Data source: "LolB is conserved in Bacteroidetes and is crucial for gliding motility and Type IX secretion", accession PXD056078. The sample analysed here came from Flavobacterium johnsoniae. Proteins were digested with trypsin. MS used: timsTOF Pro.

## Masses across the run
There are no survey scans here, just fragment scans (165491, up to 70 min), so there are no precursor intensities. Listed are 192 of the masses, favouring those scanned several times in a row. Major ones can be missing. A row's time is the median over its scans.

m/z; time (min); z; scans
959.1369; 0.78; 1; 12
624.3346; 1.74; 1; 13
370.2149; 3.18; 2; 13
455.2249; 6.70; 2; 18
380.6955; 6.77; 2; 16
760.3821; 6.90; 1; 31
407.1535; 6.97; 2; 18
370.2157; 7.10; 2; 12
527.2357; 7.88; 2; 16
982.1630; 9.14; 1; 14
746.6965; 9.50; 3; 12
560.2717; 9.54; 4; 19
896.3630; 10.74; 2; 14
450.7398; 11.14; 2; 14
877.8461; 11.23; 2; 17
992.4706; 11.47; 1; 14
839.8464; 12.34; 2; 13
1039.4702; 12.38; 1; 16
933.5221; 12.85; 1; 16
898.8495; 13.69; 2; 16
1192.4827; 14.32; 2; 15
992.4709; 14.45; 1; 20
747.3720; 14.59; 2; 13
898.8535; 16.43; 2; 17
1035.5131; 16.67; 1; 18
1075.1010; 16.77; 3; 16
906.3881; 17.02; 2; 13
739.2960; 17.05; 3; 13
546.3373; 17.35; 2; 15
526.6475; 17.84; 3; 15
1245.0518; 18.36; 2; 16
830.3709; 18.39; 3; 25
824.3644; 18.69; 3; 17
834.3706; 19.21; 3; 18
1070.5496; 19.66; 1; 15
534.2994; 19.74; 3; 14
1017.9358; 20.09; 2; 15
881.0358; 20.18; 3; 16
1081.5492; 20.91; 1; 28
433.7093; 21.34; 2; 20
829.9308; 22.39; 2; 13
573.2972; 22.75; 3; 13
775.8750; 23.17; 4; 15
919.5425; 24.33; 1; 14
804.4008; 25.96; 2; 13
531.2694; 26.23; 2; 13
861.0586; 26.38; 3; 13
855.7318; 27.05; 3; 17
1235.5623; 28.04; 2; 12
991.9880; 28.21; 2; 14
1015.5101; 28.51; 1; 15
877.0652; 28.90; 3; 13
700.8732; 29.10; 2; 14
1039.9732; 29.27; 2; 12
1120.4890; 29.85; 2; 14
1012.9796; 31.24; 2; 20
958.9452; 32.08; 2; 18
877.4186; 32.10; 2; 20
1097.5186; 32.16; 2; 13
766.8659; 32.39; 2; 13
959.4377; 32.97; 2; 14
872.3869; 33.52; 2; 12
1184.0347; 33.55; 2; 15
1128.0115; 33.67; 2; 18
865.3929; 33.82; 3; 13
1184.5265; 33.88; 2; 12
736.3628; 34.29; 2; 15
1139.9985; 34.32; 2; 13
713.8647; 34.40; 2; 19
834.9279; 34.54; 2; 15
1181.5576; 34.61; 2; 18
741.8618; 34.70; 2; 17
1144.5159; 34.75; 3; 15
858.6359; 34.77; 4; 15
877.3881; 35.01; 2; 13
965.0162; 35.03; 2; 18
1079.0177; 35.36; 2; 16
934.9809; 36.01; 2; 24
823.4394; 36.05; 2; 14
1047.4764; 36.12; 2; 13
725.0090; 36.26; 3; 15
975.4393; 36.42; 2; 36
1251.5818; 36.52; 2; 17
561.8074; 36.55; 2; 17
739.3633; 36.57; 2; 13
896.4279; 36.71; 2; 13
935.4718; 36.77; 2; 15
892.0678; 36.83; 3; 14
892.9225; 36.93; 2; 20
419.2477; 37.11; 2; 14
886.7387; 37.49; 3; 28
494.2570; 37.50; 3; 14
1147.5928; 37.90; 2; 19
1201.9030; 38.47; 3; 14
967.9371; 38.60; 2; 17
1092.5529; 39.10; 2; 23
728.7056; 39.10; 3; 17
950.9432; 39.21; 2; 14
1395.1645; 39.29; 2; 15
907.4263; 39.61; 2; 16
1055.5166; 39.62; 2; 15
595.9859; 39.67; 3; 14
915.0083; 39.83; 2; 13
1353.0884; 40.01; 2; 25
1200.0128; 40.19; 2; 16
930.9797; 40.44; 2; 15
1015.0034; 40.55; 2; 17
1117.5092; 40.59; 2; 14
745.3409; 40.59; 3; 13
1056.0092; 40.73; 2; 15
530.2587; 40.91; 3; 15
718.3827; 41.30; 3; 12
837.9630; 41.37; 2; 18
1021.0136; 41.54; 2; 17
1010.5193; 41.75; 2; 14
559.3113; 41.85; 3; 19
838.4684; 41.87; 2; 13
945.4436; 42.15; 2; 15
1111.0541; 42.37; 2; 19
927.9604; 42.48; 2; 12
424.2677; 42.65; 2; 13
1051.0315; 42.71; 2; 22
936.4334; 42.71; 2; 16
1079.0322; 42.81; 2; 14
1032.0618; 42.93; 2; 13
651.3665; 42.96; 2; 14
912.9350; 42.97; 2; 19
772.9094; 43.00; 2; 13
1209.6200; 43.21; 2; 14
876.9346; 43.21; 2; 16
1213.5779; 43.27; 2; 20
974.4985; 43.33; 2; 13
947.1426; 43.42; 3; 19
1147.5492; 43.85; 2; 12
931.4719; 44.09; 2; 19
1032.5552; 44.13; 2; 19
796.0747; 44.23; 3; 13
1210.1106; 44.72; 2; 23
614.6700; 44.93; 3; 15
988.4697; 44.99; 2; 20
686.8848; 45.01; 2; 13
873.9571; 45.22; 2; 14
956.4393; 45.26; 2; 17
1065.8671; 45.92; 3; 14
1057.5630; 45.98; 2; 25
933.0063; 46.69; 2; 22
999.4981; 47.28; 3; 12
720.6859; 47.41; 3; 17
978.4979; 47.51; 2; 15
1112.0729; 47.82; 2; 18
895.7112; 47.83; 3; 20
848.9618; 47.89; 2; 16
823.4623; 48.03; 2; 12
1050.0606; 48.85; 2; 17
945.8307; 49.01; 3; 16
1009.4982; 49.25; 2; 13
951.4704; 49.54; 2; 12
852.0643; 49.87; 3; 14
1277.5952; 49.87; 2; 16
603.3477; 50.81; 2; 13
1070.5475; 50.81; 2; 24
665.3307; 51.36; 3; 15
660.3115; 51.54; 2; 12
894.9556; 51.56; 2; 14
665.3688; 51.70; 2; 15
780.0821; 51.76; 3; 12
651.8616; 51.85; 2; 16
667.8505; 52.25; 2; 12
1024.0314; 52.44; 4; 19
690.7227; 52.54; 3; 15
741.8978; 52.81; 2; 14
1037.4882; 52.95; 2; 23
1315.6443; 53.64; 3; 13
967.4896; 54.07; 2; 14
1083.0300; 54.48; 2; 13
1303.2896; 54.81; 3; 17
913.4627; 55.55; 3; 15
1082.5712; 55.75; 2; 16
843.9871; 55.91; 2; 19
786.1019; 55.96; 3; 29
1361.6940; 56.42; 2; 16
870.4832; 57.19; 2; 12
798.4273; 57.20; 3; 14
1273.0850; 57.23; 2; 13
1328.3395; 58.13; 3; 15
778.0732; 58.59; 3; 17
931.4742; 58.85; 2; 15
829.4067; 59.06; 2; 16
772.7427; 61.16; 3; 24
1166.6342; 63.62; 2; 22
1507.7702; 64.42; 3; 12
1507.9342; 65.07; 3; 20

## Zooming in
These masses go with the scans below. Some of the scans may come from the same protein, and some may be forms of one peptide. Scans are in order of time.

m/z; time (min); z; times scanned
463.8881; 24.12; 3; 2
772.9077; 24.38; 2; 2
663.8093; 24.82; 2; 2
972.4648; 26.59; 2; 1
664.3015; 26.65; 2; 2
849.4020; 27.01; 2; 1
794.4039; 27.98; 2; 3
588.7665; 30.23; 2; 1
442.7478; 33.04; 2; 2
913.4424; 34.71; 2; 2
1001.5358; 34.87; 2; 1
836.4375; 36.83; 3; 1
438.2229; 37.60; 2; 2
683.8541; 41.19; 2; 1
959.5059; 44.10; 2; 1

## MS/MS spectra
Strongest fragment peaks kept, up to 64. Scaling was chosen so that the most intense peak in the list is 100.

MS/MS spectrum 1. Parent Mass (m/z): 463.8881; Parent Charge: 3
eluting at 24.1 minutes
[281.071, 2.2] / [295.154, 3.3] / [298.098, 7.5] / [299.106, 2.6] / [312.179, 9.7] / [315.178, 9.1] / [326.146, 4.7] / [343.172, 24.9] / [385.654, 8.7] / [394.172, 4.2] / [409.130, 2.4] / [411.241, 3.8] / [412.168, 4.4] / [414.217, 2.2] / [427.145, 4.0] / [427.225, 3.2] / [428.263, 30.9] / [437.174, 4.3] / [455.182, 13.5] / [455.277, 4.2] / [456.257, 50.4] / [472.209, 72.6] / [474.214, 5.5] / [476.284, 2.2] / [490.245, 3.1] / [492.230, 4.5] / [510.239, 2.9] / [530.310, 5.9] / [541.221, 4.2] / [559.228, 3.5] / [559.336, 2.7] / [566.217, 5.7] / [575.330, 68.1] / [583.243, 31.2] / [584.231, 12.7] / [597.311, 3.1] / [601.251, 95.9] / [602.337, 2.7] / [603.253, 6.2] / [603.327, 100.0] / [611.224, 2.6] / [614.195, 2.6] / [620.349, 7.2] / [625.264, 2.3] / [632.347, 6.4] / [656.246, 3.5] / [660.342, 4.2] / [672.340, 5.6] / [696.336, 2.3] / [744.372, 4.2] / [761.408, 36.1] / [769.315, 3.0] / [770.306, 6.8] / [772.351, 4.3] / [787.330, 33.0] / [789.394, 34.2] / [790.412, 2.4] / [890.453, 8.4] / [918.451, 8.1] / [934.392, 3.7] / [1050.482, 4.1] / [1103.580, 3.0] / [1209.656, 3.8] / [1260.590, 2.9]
Peptide candidates:
1. GRELFWEC[Carbamidomethyl]HR (prob. 0.99)
Labelled peaks: 295.154 is y2-NH3 | 298.098 is internal C[Carbamidomethyl]H | 312.179 is y2 | 315.178 is a3 | 326.146 is b3-NH3 | 343.172 is b3 | 385.654 is y5-NH3++ | 394.172 is y5++ | 428.263 is a4 | 455.182 is y3-NH3 | 456.257 is b4 | 472.209 is y3 | 575.330 is a5 | 583.243 is y4-H2O | 584.231 is y4-NH3 | 601.251 is y4 | 603.327 is b5 | 761.408 is a6 | 769.315 is y5-H2O | 770.306 is y5-NH3 | 787.330 is y5 | 789.394 is b6 | 890.453 is a7 | 918.451 is b7 | 934.392 is y6

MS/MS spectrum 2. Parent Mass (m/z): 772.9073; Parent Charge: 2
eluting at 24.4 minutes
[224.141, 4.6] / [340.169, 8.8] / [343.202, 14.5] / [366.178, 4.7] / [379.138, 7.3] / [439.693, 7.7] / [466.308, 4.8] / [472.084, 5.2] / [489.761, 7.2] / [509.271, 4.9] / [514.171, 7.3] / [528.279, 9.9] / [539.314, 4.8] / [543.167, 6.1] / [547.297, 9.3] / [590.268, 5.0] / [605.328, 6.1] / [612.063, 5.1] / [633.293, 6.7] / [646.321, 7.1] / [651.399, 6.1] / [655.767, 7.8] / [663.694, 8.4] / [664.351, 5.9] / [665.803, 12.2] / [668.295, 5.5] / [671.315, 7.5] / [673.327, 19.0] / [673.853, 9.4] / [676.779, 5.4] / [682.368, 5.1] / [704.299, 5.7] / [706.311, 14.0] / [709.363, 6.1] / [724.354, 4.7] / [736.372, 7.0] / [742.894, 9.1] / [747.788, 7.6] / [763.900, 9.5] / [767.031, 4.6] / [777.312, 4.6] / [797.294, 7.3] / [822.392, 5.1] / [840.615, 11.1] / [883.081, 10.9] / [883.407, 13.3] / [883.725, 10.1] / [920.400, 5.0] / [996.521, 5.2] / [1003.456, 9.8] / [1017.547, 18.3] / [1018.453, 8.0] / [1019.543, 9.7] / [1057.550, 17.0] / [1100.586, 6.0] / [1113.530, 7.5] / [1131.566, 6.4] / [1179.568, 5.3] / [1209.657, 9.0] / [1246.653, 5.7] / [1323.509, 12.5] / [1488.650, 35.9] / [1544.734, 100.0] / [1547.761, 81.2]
Peptide candidates:
1. TIQANPTLKQNPGY (prob. 0.90)
Labelled peaks: 343.202 is b3 | 509.271 is y9++ | 528.279 is b5 | 539.314 is b10-H2O++ | 605.328 is b11++ | 673.853 is b13-NH3++ | 682.368 is b13++ | 709.363 is b7-NH3 | 763.900 is precursor-H2O++ | 1017.547 is y9 | 1131.566 is y10 | 1209.657 is b11

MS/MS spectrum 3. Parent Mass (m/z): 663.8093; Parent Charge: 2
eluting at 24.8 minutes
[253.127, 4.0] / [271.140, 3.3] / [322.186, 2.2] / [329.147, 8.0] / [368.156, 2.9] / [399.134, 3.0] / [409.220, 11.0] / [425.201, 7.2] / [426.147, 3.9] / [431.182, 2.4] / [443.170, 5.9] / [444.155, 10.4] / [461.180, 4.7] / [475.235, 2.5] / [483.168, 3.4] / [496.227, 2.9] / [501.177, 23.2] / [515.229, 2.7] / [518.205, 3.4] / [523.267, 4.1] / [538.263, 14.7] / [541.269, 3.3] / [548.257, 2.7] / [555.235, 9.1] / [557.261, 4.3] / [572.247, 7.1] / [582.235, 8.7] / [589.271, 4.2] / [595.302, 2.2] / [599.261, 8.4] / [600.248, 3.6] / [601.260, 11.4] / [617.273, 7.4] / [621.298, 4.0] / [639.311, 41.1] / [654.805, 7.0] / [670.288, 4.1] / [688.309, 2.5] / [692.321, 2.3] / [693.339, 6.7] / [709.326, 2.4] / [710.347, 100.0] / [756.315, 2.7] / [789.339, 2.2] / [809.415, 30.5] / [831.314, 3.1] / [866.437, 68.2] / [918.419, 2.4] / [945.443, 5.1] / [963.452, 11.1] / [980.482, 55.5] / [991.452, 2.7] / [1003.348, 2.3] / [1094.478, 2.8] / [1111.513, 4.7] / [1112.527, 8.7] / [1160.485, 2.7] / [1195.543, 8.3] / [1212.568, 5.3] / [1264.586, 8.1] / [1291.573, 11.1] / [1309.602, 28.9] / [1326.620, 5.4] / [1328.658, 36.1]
Peptide candidates:
1. GGTMNGVATESFR (prob. 0.99)
Labelled peaks: 271.140 is internal NGV | 322.186 is y2 | 409.220 is y3 | 443.170 is b5-H2O | 444.155 is b5-NH3 | 461.180 is b5 | 501.177 is b6-NH3 | 518.205 is b6 | 538.263 is y4 | 599.261 is b7-H2O | 600.248 is b7-NH3 | 617.273 is b7 | 621.298 is y5-H2O | 639.311 is y5 | 654.805 is precursor-H2O++ | 688.309 is b8 | 710.347 is y6 | 809.415 is y7 | 866.437 is y8 | 963.452 is y9-NH3 | 980.482 is y9 | 1111.513 is y10 | 1195.543 is y11-NH3 | 1212.568 is y11 | 1326.620 is precursor

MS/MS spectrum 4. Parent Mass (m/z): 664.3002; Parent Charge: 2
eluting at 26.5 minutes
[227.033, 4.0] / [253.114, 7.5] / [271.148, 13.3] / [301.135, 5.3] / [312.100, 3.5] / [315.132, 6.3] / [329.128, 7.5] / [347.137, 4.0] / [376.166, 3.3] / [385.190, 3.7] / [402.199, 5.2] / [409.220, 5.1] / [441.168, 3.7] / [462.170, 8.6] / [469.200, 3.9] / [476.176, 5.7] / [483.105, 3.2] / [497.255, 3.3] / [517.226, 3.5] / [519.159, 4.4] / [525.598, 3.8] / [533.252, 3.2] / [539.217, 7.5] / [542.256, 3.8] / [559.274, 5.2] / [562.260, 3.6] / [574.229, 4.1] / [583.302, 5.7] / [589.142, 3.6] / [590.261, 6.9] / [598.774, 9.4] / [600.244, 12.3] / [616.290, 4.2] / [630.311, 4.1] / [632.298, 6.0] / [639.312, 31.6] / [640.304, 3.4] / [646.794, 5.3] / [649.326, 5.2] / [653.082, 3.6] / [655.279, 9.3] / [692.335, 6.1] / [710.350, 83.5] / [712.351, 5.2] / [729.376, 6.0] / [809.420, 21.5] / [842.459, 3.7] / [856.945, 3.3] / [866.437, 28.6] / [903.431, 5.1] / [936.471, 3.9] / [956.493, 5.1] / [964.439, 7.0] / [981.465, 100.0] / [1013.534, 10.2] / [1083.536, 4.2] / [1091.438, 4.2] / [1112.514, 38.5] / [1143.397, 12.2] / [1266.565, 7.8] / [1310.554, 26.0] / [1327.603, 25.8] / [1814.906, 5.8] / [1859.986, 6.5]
Relative to scan 3, the neutral mass is about 0.98 Da heavier. Recurring here: that scan's y3, y5, y6, y7 and y8. Moved by the same mass: scan 3's b5 to 462.170, y9 to 981.465, y10 to 1112.514.
Peptide candidates:
1. GGTMN[Deamidated]GVATESFR (prob. 0.99)
Labelled peaks: 329.128 is b4-H2O | 347.137 is b4 | 409.220 is y3 | 462.170 is b5 | 598.774 is y11-NH3++ | 600.244 is b7-H2O | 639.312 is y5 | 692.335 is y6-H2O | 710.350 is y6 | 809.420 is y7 | 866.437 is y8 | 964.439 is y9-NH3 | 981.465 is y9 | 1112.514 is y10 | 1327.603 is precursor

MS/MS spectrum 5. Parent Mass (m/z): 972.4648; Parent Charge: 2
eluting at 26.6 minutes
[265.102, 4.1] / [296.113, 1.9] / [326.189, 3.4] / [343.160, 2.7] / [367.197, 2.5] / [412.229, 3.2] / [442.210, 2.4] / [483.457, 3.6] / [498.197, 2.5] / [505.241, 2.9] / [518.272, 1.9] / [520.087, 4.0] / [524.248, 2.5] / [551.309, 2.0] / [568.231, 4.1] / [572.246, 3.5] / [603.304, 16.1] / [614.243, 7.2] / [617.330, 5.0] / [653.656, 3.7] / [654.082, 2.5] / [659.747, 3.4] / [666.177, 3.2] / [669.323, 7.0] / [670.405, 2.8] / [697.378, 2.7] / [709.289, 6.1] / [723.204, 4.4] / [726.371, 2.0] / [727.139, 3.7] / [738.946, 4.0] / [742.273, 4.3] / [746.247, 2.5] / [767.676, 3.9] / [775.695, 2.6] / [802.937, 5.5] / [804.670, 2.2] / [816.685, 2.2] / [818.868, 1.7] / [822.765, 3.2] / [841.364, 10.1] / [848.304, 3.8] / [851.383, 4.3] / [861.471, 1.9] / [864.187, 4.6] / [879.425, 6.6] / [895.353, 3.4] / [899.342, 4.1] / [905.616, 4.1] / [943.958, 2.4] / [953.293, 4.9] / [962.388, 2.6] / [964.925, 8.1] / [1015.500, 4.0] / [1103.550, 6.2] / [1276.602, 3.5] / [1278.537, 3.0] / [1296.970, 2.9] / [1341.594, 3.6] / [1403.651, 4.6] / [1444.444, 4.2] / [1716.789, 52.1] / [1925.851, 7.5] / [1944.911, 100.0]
Peptide candidates:
1. LNPSEQGDPQFQDLNNK (prob. 0.90)
Labelled peaks: 343.160 is internal DLN | 603.304 is y5 | 614.243 is internal PSEQGD | 669.323 is b6 | 841.364 is b8 | 1103.550 is y9 | 1341.594 is b12 | 1403.651 is y12 | 1716.789 is y15

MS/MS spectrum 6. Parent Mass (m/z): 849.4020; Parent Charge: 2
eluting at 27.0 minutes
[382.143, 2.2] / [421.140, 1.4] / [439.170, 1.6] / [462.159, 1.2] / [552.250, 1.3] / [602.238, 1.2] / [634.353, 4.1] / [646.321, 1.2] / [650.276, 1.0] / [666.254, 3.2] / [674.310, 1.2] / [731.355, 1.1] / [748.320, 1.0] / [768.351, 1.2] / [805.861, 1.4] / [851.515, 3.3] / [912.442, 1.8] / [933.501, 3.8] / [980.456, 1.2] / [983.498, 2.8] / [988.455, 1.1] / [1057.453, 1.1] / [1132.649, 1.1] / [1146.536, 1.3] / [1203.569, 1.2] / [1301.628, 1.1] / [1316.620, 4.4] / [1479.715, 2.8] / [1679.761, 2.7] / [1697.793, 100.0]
Peptide candidates:
1. SMYIGYAYDRETTK (prob. 0.90)
Labelled peaks: 382.143 is b3 | 552.250 is b5 | 634.353 is y5 | 768.351 is b7-H2O | 912.442 is y7 | 1146.536 is y9 | 1203.569 is y10 | 1479.715 is y12 | 1697.793 is precursor

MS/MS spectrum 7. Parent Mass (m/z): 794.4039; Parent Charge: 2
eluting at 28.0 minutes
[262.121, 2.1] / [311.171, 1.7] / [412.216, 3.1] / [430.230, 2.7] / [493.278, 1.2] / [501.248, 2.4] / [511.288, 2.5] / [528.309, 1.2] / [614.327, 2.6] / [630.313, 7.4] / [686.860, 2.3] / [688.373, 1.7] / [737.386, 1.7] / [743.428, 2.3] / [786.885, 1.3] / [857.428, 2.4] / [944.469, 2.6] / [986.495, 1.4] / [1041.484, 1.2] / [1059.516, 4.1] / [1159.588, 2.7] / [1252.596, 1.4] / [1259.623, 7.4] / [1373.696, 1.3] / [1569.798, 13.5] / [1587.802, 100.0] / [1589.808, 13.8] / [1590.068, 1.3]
Peptide candidates:
1. NTITVDSDKLYYR (prob. 0.99)
Labelled peaks: 311.171 is b3-H2O | 412.216 is b4-H2O | 430.230 is b4 | 501.248 is y3 | 511.288 is b5-H2O | 614.327 is y4 | 630.313 is y10++ | 686.860 is y11++ | 737.386 is y12++ | 944.469 is y7 | 1041.484 is y8-H2O | 1059.516 is y8 | 1259.623 is y10 | 1587.802 is precursor

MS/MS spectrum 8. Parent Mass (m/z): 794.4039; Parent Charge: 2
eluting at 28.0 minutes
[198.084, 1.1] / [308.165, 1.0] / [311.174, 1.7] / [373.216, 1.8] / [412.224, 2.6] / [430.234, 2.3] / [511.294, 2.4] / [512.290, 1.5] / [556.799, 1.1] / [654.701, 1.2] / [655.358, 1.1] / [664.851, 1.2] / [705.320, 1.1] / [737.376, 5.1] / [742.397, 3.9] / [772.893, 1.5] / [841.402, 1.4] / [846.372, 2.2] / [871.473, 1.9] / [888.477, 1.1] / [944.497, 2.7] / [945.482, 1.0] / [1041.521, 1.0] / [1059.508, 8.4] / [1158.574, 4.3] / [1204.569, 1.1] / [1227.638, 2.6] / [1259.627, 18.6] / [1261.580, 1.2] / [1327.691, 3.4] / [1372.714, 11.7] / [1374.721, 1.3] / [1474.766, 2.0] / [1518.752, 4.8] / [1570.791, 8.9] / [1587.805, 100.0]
Same precursor as scan 7 and at about the same time. The peaks in common include scan 7's b4, y8, y10 and y12++.
Peptide candidates:
1. NTITVDSDKLYYR (prob. 0.99)
Labelled peaks: 198.084 is b2-H2O | 311.174 is b3-H2O | 412.224 is b4-H2O | 430.234 is b4 | 511.294 is b5-H2O | 737.376 is y12++ | 846.372 is b8 | 944.497 is y7 | 1059.508 is y8 | 1158.574 is y9 | 1259.627 is y10 | 1372.714 is y11 | 1587.805 is precursor

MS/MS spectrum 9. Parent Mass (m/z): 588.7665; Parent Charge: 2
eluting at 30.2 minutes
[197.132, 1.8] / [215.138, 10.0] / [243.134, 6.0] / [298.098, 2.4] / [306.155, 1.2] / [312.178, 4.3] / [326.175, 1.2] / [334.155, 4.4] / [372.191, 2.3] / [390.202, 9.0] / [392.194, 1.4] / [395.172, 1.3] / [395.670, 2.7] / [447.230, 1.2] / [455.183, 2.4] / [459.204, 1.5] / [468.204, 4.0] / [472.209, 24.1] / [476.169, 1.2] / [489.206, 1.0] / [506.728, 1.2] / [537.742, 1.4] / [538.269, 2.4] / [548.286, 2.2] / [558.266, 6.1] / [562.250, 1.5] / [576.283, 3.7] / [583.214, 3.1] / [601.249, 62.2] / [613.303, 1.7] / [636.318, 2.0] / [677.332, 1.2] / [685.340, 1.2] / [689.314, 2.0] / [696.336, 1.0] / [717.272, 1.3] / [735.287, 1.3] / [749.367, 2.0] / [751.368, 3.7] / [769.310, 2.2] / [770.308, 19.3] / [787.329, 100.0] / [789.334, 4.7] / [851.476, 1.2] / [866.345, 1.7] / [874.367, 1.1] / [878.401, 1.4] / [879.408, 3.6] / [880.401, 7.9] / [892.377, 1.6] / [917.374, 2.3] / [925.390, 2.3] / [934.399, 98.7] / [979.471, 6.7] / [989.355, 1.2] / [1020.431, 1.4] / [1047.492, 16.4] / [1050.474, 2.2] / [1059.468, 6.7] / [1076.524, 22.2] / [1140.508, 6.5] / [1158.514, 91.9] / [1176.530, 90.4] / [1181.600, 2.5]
Relative to scan 1, this peptide measures about 213.12 Da lighter. Shared peaks include scan 1's y2, y3, y4, y5 and y6. Moved by the same mass: scan 1's b4 to 243.134 (b2 here), b5 to 390.202 (b3 here), b6 to 576.283 (b4 here).
Peptide candidates:
1. ELFWEC[Carbamidomethyl]HR (prob. 0.99)
Labelled peaks: 215.138 is a2 | 243.134 is b2 | 298.098 is internal C[Carbamidomethyl]H | 312.178 is y2 | 334.155 is internal FW | 372.191 is b3-H2O | 390.202 is b3 | 455.183 is y3-NH3 | 472.209 is y3 | 548.286 is a4 | 558.266 is b4-H2O | 576.283 is b4 | 601.249 is y4 | 770.308 is y5-NH3 | 787.329 is y5 | 917.374 is y6-NH3 | 934.399 is y6 | 1047.492 is y7 | 1176.530 is precursor

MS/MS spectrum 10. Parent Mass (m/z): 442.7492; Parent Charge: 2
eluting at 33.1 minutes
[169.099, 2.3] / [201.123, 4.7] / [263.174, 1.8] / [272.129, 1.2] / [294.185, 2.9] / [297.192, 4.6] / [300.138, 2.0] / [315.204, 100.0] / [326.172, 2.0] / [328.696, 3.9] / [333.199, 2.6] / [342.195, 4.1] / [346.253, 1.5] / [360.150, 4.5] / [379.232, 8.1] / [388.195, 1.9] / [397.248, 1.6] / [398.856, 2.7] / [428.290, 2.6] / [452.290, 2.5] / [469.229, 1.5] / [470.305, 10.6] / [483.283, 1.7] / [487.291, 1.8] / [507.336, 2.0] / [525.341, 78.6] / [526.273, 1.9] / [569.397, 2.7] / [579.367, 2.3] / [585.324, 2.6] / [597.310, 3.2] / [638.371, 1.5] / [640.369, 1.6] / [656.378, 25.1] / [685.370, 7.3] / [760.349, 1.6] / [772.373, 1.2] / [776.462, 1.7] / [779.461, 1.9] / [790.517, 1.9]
Peptide candidates:
1. DLMPIPAK (prob. 0.99)
Labelled peaks: 169.099 is internal PA | 201.123 is a2 | 263.174 is y5++ | 297.192 is y3-H2O | 315.204 is y3 | 328.696 is y6++ | 428.290 is y4 | 525.341 is y5 | 656.378 is y6

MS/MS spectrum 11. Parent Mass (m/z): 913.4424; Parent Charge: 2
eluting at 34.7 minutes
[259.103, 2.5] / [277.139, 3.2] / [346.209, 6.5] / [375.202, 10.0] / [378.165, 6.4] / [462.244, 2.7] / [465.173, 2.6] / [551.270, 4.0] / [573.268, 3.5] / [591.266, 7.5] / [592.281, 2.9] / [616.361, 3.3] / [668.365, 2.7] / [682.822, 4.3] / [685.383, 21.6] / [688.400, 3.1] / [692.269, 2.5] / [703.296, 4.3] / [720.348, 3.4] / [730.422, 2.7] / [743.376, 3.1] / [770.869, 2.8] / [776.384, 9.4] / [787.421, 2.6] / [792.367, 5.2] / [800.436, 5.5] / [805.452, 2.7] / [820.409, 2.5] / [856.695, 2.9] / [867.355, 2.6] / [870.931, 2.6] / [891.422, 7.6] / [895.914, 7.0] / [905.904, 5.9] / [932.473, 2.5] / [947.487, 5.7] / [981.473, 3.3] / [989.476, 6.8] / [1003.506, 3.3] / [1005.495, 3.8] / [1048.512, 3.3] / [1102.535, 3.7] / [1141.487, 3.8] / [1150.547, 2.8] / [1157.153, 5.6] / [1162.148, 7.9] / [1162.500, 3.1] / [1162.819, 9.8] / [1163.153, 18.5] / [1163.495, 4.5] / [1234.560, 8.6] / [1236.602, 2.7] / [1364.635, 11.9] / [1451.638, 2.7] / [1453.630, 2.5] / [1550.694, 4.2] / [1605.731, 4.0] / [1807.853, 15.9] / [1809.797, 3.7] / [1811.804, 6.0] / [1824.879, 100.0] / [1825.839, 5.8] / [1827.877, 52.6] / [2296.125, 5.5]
Peptide candidates:
1. FQVSESSNFDPELQAK (prob. 0.90)
Labelled peaks: 259.103 is b2-NH3 | 346.209 is y3 | 375.202 is b3 | 573.268 is b5-H2O | 591.266 is b5 | 668.365 is y6-NH3 | 682.822 is y12++ | 685.383 is y6 | 947.487 is y8 | 1141.487 is b10 | 1364.635 is y12 | 1451.638 is y13

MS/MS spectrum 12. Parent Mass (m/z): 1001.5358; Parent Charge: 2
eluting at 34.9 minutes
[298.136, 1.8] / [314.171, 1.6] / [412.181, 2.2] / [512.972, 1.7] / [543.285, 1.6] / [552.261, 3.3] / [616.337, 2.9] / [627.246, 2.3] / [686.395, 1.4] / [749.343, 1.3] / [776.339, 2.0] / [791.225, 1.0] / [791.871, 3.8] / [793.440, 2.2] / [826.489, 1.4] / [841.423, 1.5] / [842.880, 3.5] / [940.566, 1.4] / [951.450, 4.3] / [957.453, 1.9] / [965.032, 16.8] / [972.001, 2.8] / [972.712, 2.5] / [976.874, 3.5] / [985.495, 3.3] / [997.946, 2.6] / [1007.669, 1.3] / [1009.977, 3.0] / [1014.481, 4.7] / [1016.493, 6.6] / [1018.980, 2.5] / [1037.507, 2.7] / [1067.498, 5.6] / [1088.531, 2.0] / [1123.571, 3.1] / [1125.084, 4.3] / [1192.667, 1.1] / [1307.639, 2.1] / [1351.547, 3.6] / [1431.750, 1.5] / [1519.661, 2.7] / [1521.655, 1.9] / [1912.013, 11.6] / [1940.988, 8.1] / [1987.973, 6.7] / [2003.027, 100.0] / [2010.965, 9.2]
Peptide candidates: no reliable match

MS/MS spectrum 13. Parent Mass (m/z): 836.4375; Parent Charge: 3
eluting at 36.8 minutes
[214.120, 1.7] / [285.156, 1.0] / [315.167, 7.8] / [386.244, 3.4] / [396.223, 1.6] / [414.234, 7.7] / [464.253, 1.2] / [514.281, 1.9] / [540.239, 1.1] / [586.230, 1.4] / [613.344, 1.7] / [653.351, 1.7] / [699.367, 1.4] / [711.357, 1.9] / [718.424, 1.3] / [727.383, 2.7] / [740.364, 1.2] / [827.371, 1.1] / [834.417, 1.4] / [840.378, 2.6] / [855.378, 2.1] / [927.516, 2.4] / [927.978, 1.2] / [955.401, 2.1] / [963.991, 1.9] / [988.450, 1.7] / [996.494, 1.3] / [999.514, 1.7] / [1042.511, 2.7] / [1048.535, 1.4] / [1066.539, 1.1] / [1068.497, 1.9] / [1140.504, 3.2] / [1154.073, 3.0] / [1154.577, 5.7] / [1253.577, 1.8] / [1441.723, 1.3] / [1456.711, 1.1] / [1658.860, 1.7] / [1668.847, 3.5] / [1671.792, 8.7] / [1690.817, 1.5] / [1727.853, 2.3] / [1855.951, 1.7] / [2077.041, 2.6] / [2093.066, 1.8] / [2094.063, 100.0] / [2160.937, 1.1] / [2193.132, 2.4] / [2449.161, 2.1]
Peptide candidates:
1. TVNVPAAEGNISDVNVSINVTHTR (prob. 0.90)
Labelled peaks: 214.120 is internal VN | 285.156 is internal GNI | 315.167 is b3 | 396.223 is b4-H2O | 414.234 is b4 | 464.253 is y8++ | 514.281 is y4 | 540.239 is internal PAAEGN | 613.344 is y5 | 653.351 is b7 | 727.383 is y6 | 927.516 is y8 | 927.978 is y17++ | 1048.535 is b11-H2O | 1066.539 is b11 | 1154.073 is y22++ | 1154.577 is y22++ 13C | 1441.723 is y13 | 1668.847 is y15 | 2077.041 is b21-H2O | 2094.063 is y20 | 2193.132 is y21

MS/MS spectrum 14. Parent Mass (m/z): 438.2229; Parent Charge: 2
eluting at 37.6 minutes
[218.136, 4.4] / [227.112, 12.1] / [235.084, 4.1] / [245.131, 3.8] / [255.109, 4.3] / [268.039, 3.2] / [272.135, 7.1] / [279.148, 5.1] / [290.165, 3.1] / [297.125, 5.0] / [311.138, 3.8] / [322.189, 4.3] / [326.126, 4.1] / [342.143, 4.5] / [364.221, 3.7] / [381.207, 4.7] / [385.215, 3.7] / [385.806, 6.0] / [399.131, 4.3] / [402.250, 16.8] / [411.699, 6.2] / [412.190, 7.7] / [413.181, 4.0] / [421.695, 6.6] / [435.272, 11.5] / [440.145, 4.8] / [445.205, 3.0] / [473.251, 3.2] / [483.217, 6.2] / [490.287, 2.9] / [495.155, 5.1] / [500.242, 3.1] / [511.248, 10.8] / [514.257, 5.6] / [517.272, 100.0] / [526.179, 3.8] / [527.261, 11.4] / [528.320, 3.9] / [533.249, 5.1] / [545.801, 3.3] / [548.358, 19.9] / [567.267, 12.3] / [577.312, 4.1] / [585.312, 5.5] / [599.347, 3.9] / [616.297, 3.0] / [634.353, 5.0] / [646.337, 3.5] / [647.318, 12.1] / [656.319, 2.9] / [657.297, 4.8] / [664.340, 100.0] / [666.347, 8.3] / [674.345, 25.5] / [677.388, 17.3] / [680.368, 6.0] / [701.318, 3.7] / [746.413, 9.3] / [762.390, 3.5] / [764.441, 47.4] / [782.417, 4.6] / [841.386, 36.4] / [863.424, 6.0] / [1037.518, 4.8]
Peptide candidates: no reliable match

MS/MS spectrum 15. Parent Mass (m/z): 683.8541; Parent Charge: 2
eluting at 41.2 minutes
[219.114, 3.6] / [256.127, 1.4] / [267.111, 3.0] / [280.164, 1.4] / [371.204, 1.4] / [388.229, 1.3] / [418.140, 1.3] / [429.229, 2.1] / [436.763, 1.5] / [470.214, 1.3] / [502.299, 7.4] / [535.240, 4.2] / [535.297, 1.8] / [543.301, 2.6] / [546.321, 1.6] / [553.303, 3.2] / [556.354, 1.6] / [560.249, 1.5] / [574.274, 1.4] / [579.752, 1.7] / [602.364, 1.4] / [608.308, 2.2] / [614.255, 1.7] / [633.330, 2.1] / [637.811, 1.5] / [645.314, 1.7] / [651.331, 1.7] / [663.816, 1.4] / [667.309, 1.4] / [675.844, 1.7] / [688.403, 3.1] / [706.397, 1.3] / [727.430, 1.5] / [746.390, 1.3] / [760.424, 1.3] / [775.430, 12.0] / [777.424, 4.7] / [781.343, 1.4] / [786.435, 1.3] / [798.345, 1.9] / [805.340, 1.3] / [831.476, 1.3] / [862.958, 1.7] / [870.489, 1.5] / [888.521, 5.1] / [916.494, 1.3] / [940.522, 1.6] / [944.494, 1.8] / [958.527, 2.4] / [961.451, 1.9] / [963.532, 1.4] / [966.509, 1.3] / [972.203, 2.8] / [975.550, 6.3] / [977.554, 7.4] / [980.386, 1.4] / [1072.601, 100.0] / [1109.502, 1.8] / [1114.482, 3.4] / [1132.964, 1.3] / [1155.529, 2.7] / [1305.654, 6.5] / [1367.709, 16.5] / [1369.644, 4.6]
Peptide candidates:
1. YMPSLSSVLQNK (prob. 0.99)
Labelled peaks: 371.204 is y3-H2O | 502.299 is y4 | 574.274 is b5-H2O | 688.403 is y6 | 775.430 is y7 | 888.521 is y8 | 958.527 is y9-NH3 | 975.550 is y9 | 1072.601 is y10

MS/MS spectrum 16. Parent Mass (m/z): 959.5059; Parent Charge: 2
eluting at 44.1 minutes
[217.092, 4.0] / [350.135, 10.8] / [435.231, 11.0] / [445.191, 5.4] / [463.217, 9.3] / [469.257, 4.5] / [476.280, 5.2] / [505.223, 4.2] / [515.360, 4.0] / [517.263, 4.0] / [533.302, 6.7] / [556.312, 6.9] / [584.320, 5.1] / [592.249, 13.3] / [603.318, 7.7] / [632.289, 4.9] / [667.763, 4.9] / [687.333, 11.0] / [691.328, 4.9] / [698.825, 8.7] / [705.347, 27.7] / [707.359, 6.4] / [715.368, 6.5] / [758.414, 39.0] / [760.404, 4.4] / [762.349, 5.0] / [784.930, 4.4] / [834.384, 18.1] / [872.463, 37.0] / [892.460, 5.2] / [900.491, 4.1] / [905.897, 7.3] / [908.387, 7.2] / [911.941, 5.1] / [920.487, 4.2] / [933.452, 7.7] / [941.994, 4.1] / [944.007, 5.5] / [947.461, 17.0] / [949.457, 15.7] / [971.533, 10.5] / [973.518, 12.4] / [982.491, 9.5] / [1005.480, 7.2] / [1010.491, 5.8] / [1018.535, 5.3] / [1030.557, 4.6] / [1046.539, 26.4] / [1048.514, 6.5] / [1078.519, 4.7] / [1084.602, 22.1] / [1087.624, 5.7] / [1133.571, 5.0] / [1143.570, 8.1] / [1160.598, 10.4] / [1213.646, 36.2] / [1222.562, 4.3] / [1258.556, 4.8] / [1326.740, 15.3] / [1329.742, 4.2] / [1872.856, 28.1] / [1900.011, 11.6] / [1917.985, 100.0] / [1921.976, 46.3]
Peptide candidates:
1. FSDLEIEIVNPQGTTVR (prob. 0.99)
Labelled peaks: 350.135 is b3 | 445.191 is internal SDLE | 463.217 is b4 | 476.280 is y4 | 533.302 is y5 | 687.333 is b6-H2O | 705.347 is b6 | 758.414 is y7 | 784.930 is y14++ | 834.384 is b7 | 872.463 is y8 | 947.461 is b8 | 971.533 is y9 | 1046.539 is b9 | 1084.602 is y10 | 1143.570 is b10-NH3 | 1160.598 is b10 | 1213.646 is y11 | 1326.740 is y12 | 1917.985 is precursor

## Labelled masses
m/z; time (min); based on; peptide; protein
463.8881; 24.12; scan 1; GRELFWEC[Carbamidomethyl]HR; RagB/SusD domain protein (A5FK32)
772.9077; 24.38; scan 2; TIQANPTLKQNPGY; RagB/SusD domain protein (A5FK32)
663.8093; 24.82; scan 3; GGTMNGVATESFR; RagB/SusD domain protein (A5FK32)
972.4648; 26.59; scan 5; LNPSEQGDPQFQDLNNK; a variant or close relative of Type IX secretion system membrane protein PorP/SprF (A5FCV6)
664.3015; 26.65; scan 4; GGTMN[Deamidated]GVATESFR; RagB/SusD domain protein (A5FK32)
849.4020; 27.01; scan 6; SMYIGYAYDRETTK; Type IX secretion system membrane protein PorP/SprF (A5FCV6)
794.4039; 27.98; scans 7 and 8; NTITVDSDKLYYR; Proprotein convertase, P (A5FLU4)
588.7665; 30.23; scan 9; ELFWEC[Carbamidomethyl]HR; RagB/SusD domain protein (A5FK32)
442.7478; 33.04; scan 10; DLMPIPAK; RagB/SusD domain protein (A5FK32)
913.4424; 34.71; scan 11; FQVSESSNFDPELQAK; Proprotein convertase, P (A5FLU4)
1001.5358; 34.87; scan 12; unassigned; -
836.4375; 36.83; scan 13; TVNVPAAEGNISDVNVSINVTHTR; Proprotein convertase, P (A5FLU4)
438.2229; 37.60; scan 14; unassigned; -
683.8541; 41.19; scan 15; YMPSLSSVLQNK; Proprotein convertase, P (A5FLU4)
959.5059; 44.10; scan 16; FSDLEIEIVNPQGTTVR; Proprotein convertase, P (A5FLU4)

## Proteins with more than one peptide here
- Scans 1, 2, 3, 4, 9 and 10: 5 peptides of RagB/SusD domain protein (Fjoh_1406, A5FK32). These scans cover residues 470-479 and 500-534 of its 534 residues.
- Scans 5 and 6: 2 peptides of Type IX secretion system membrane protein PorP/SprF (Fjoh_3951, A5FCV6) or of its close relatives.
- Scans 7, 8, 11, 13, 15 and 16: 5 peptides of Proprotein convertase, P (Fjoh_0798, A5FLU4). These scans cover residues 35-47, 84-99, 493-504 and 678-718 of its 886 residues.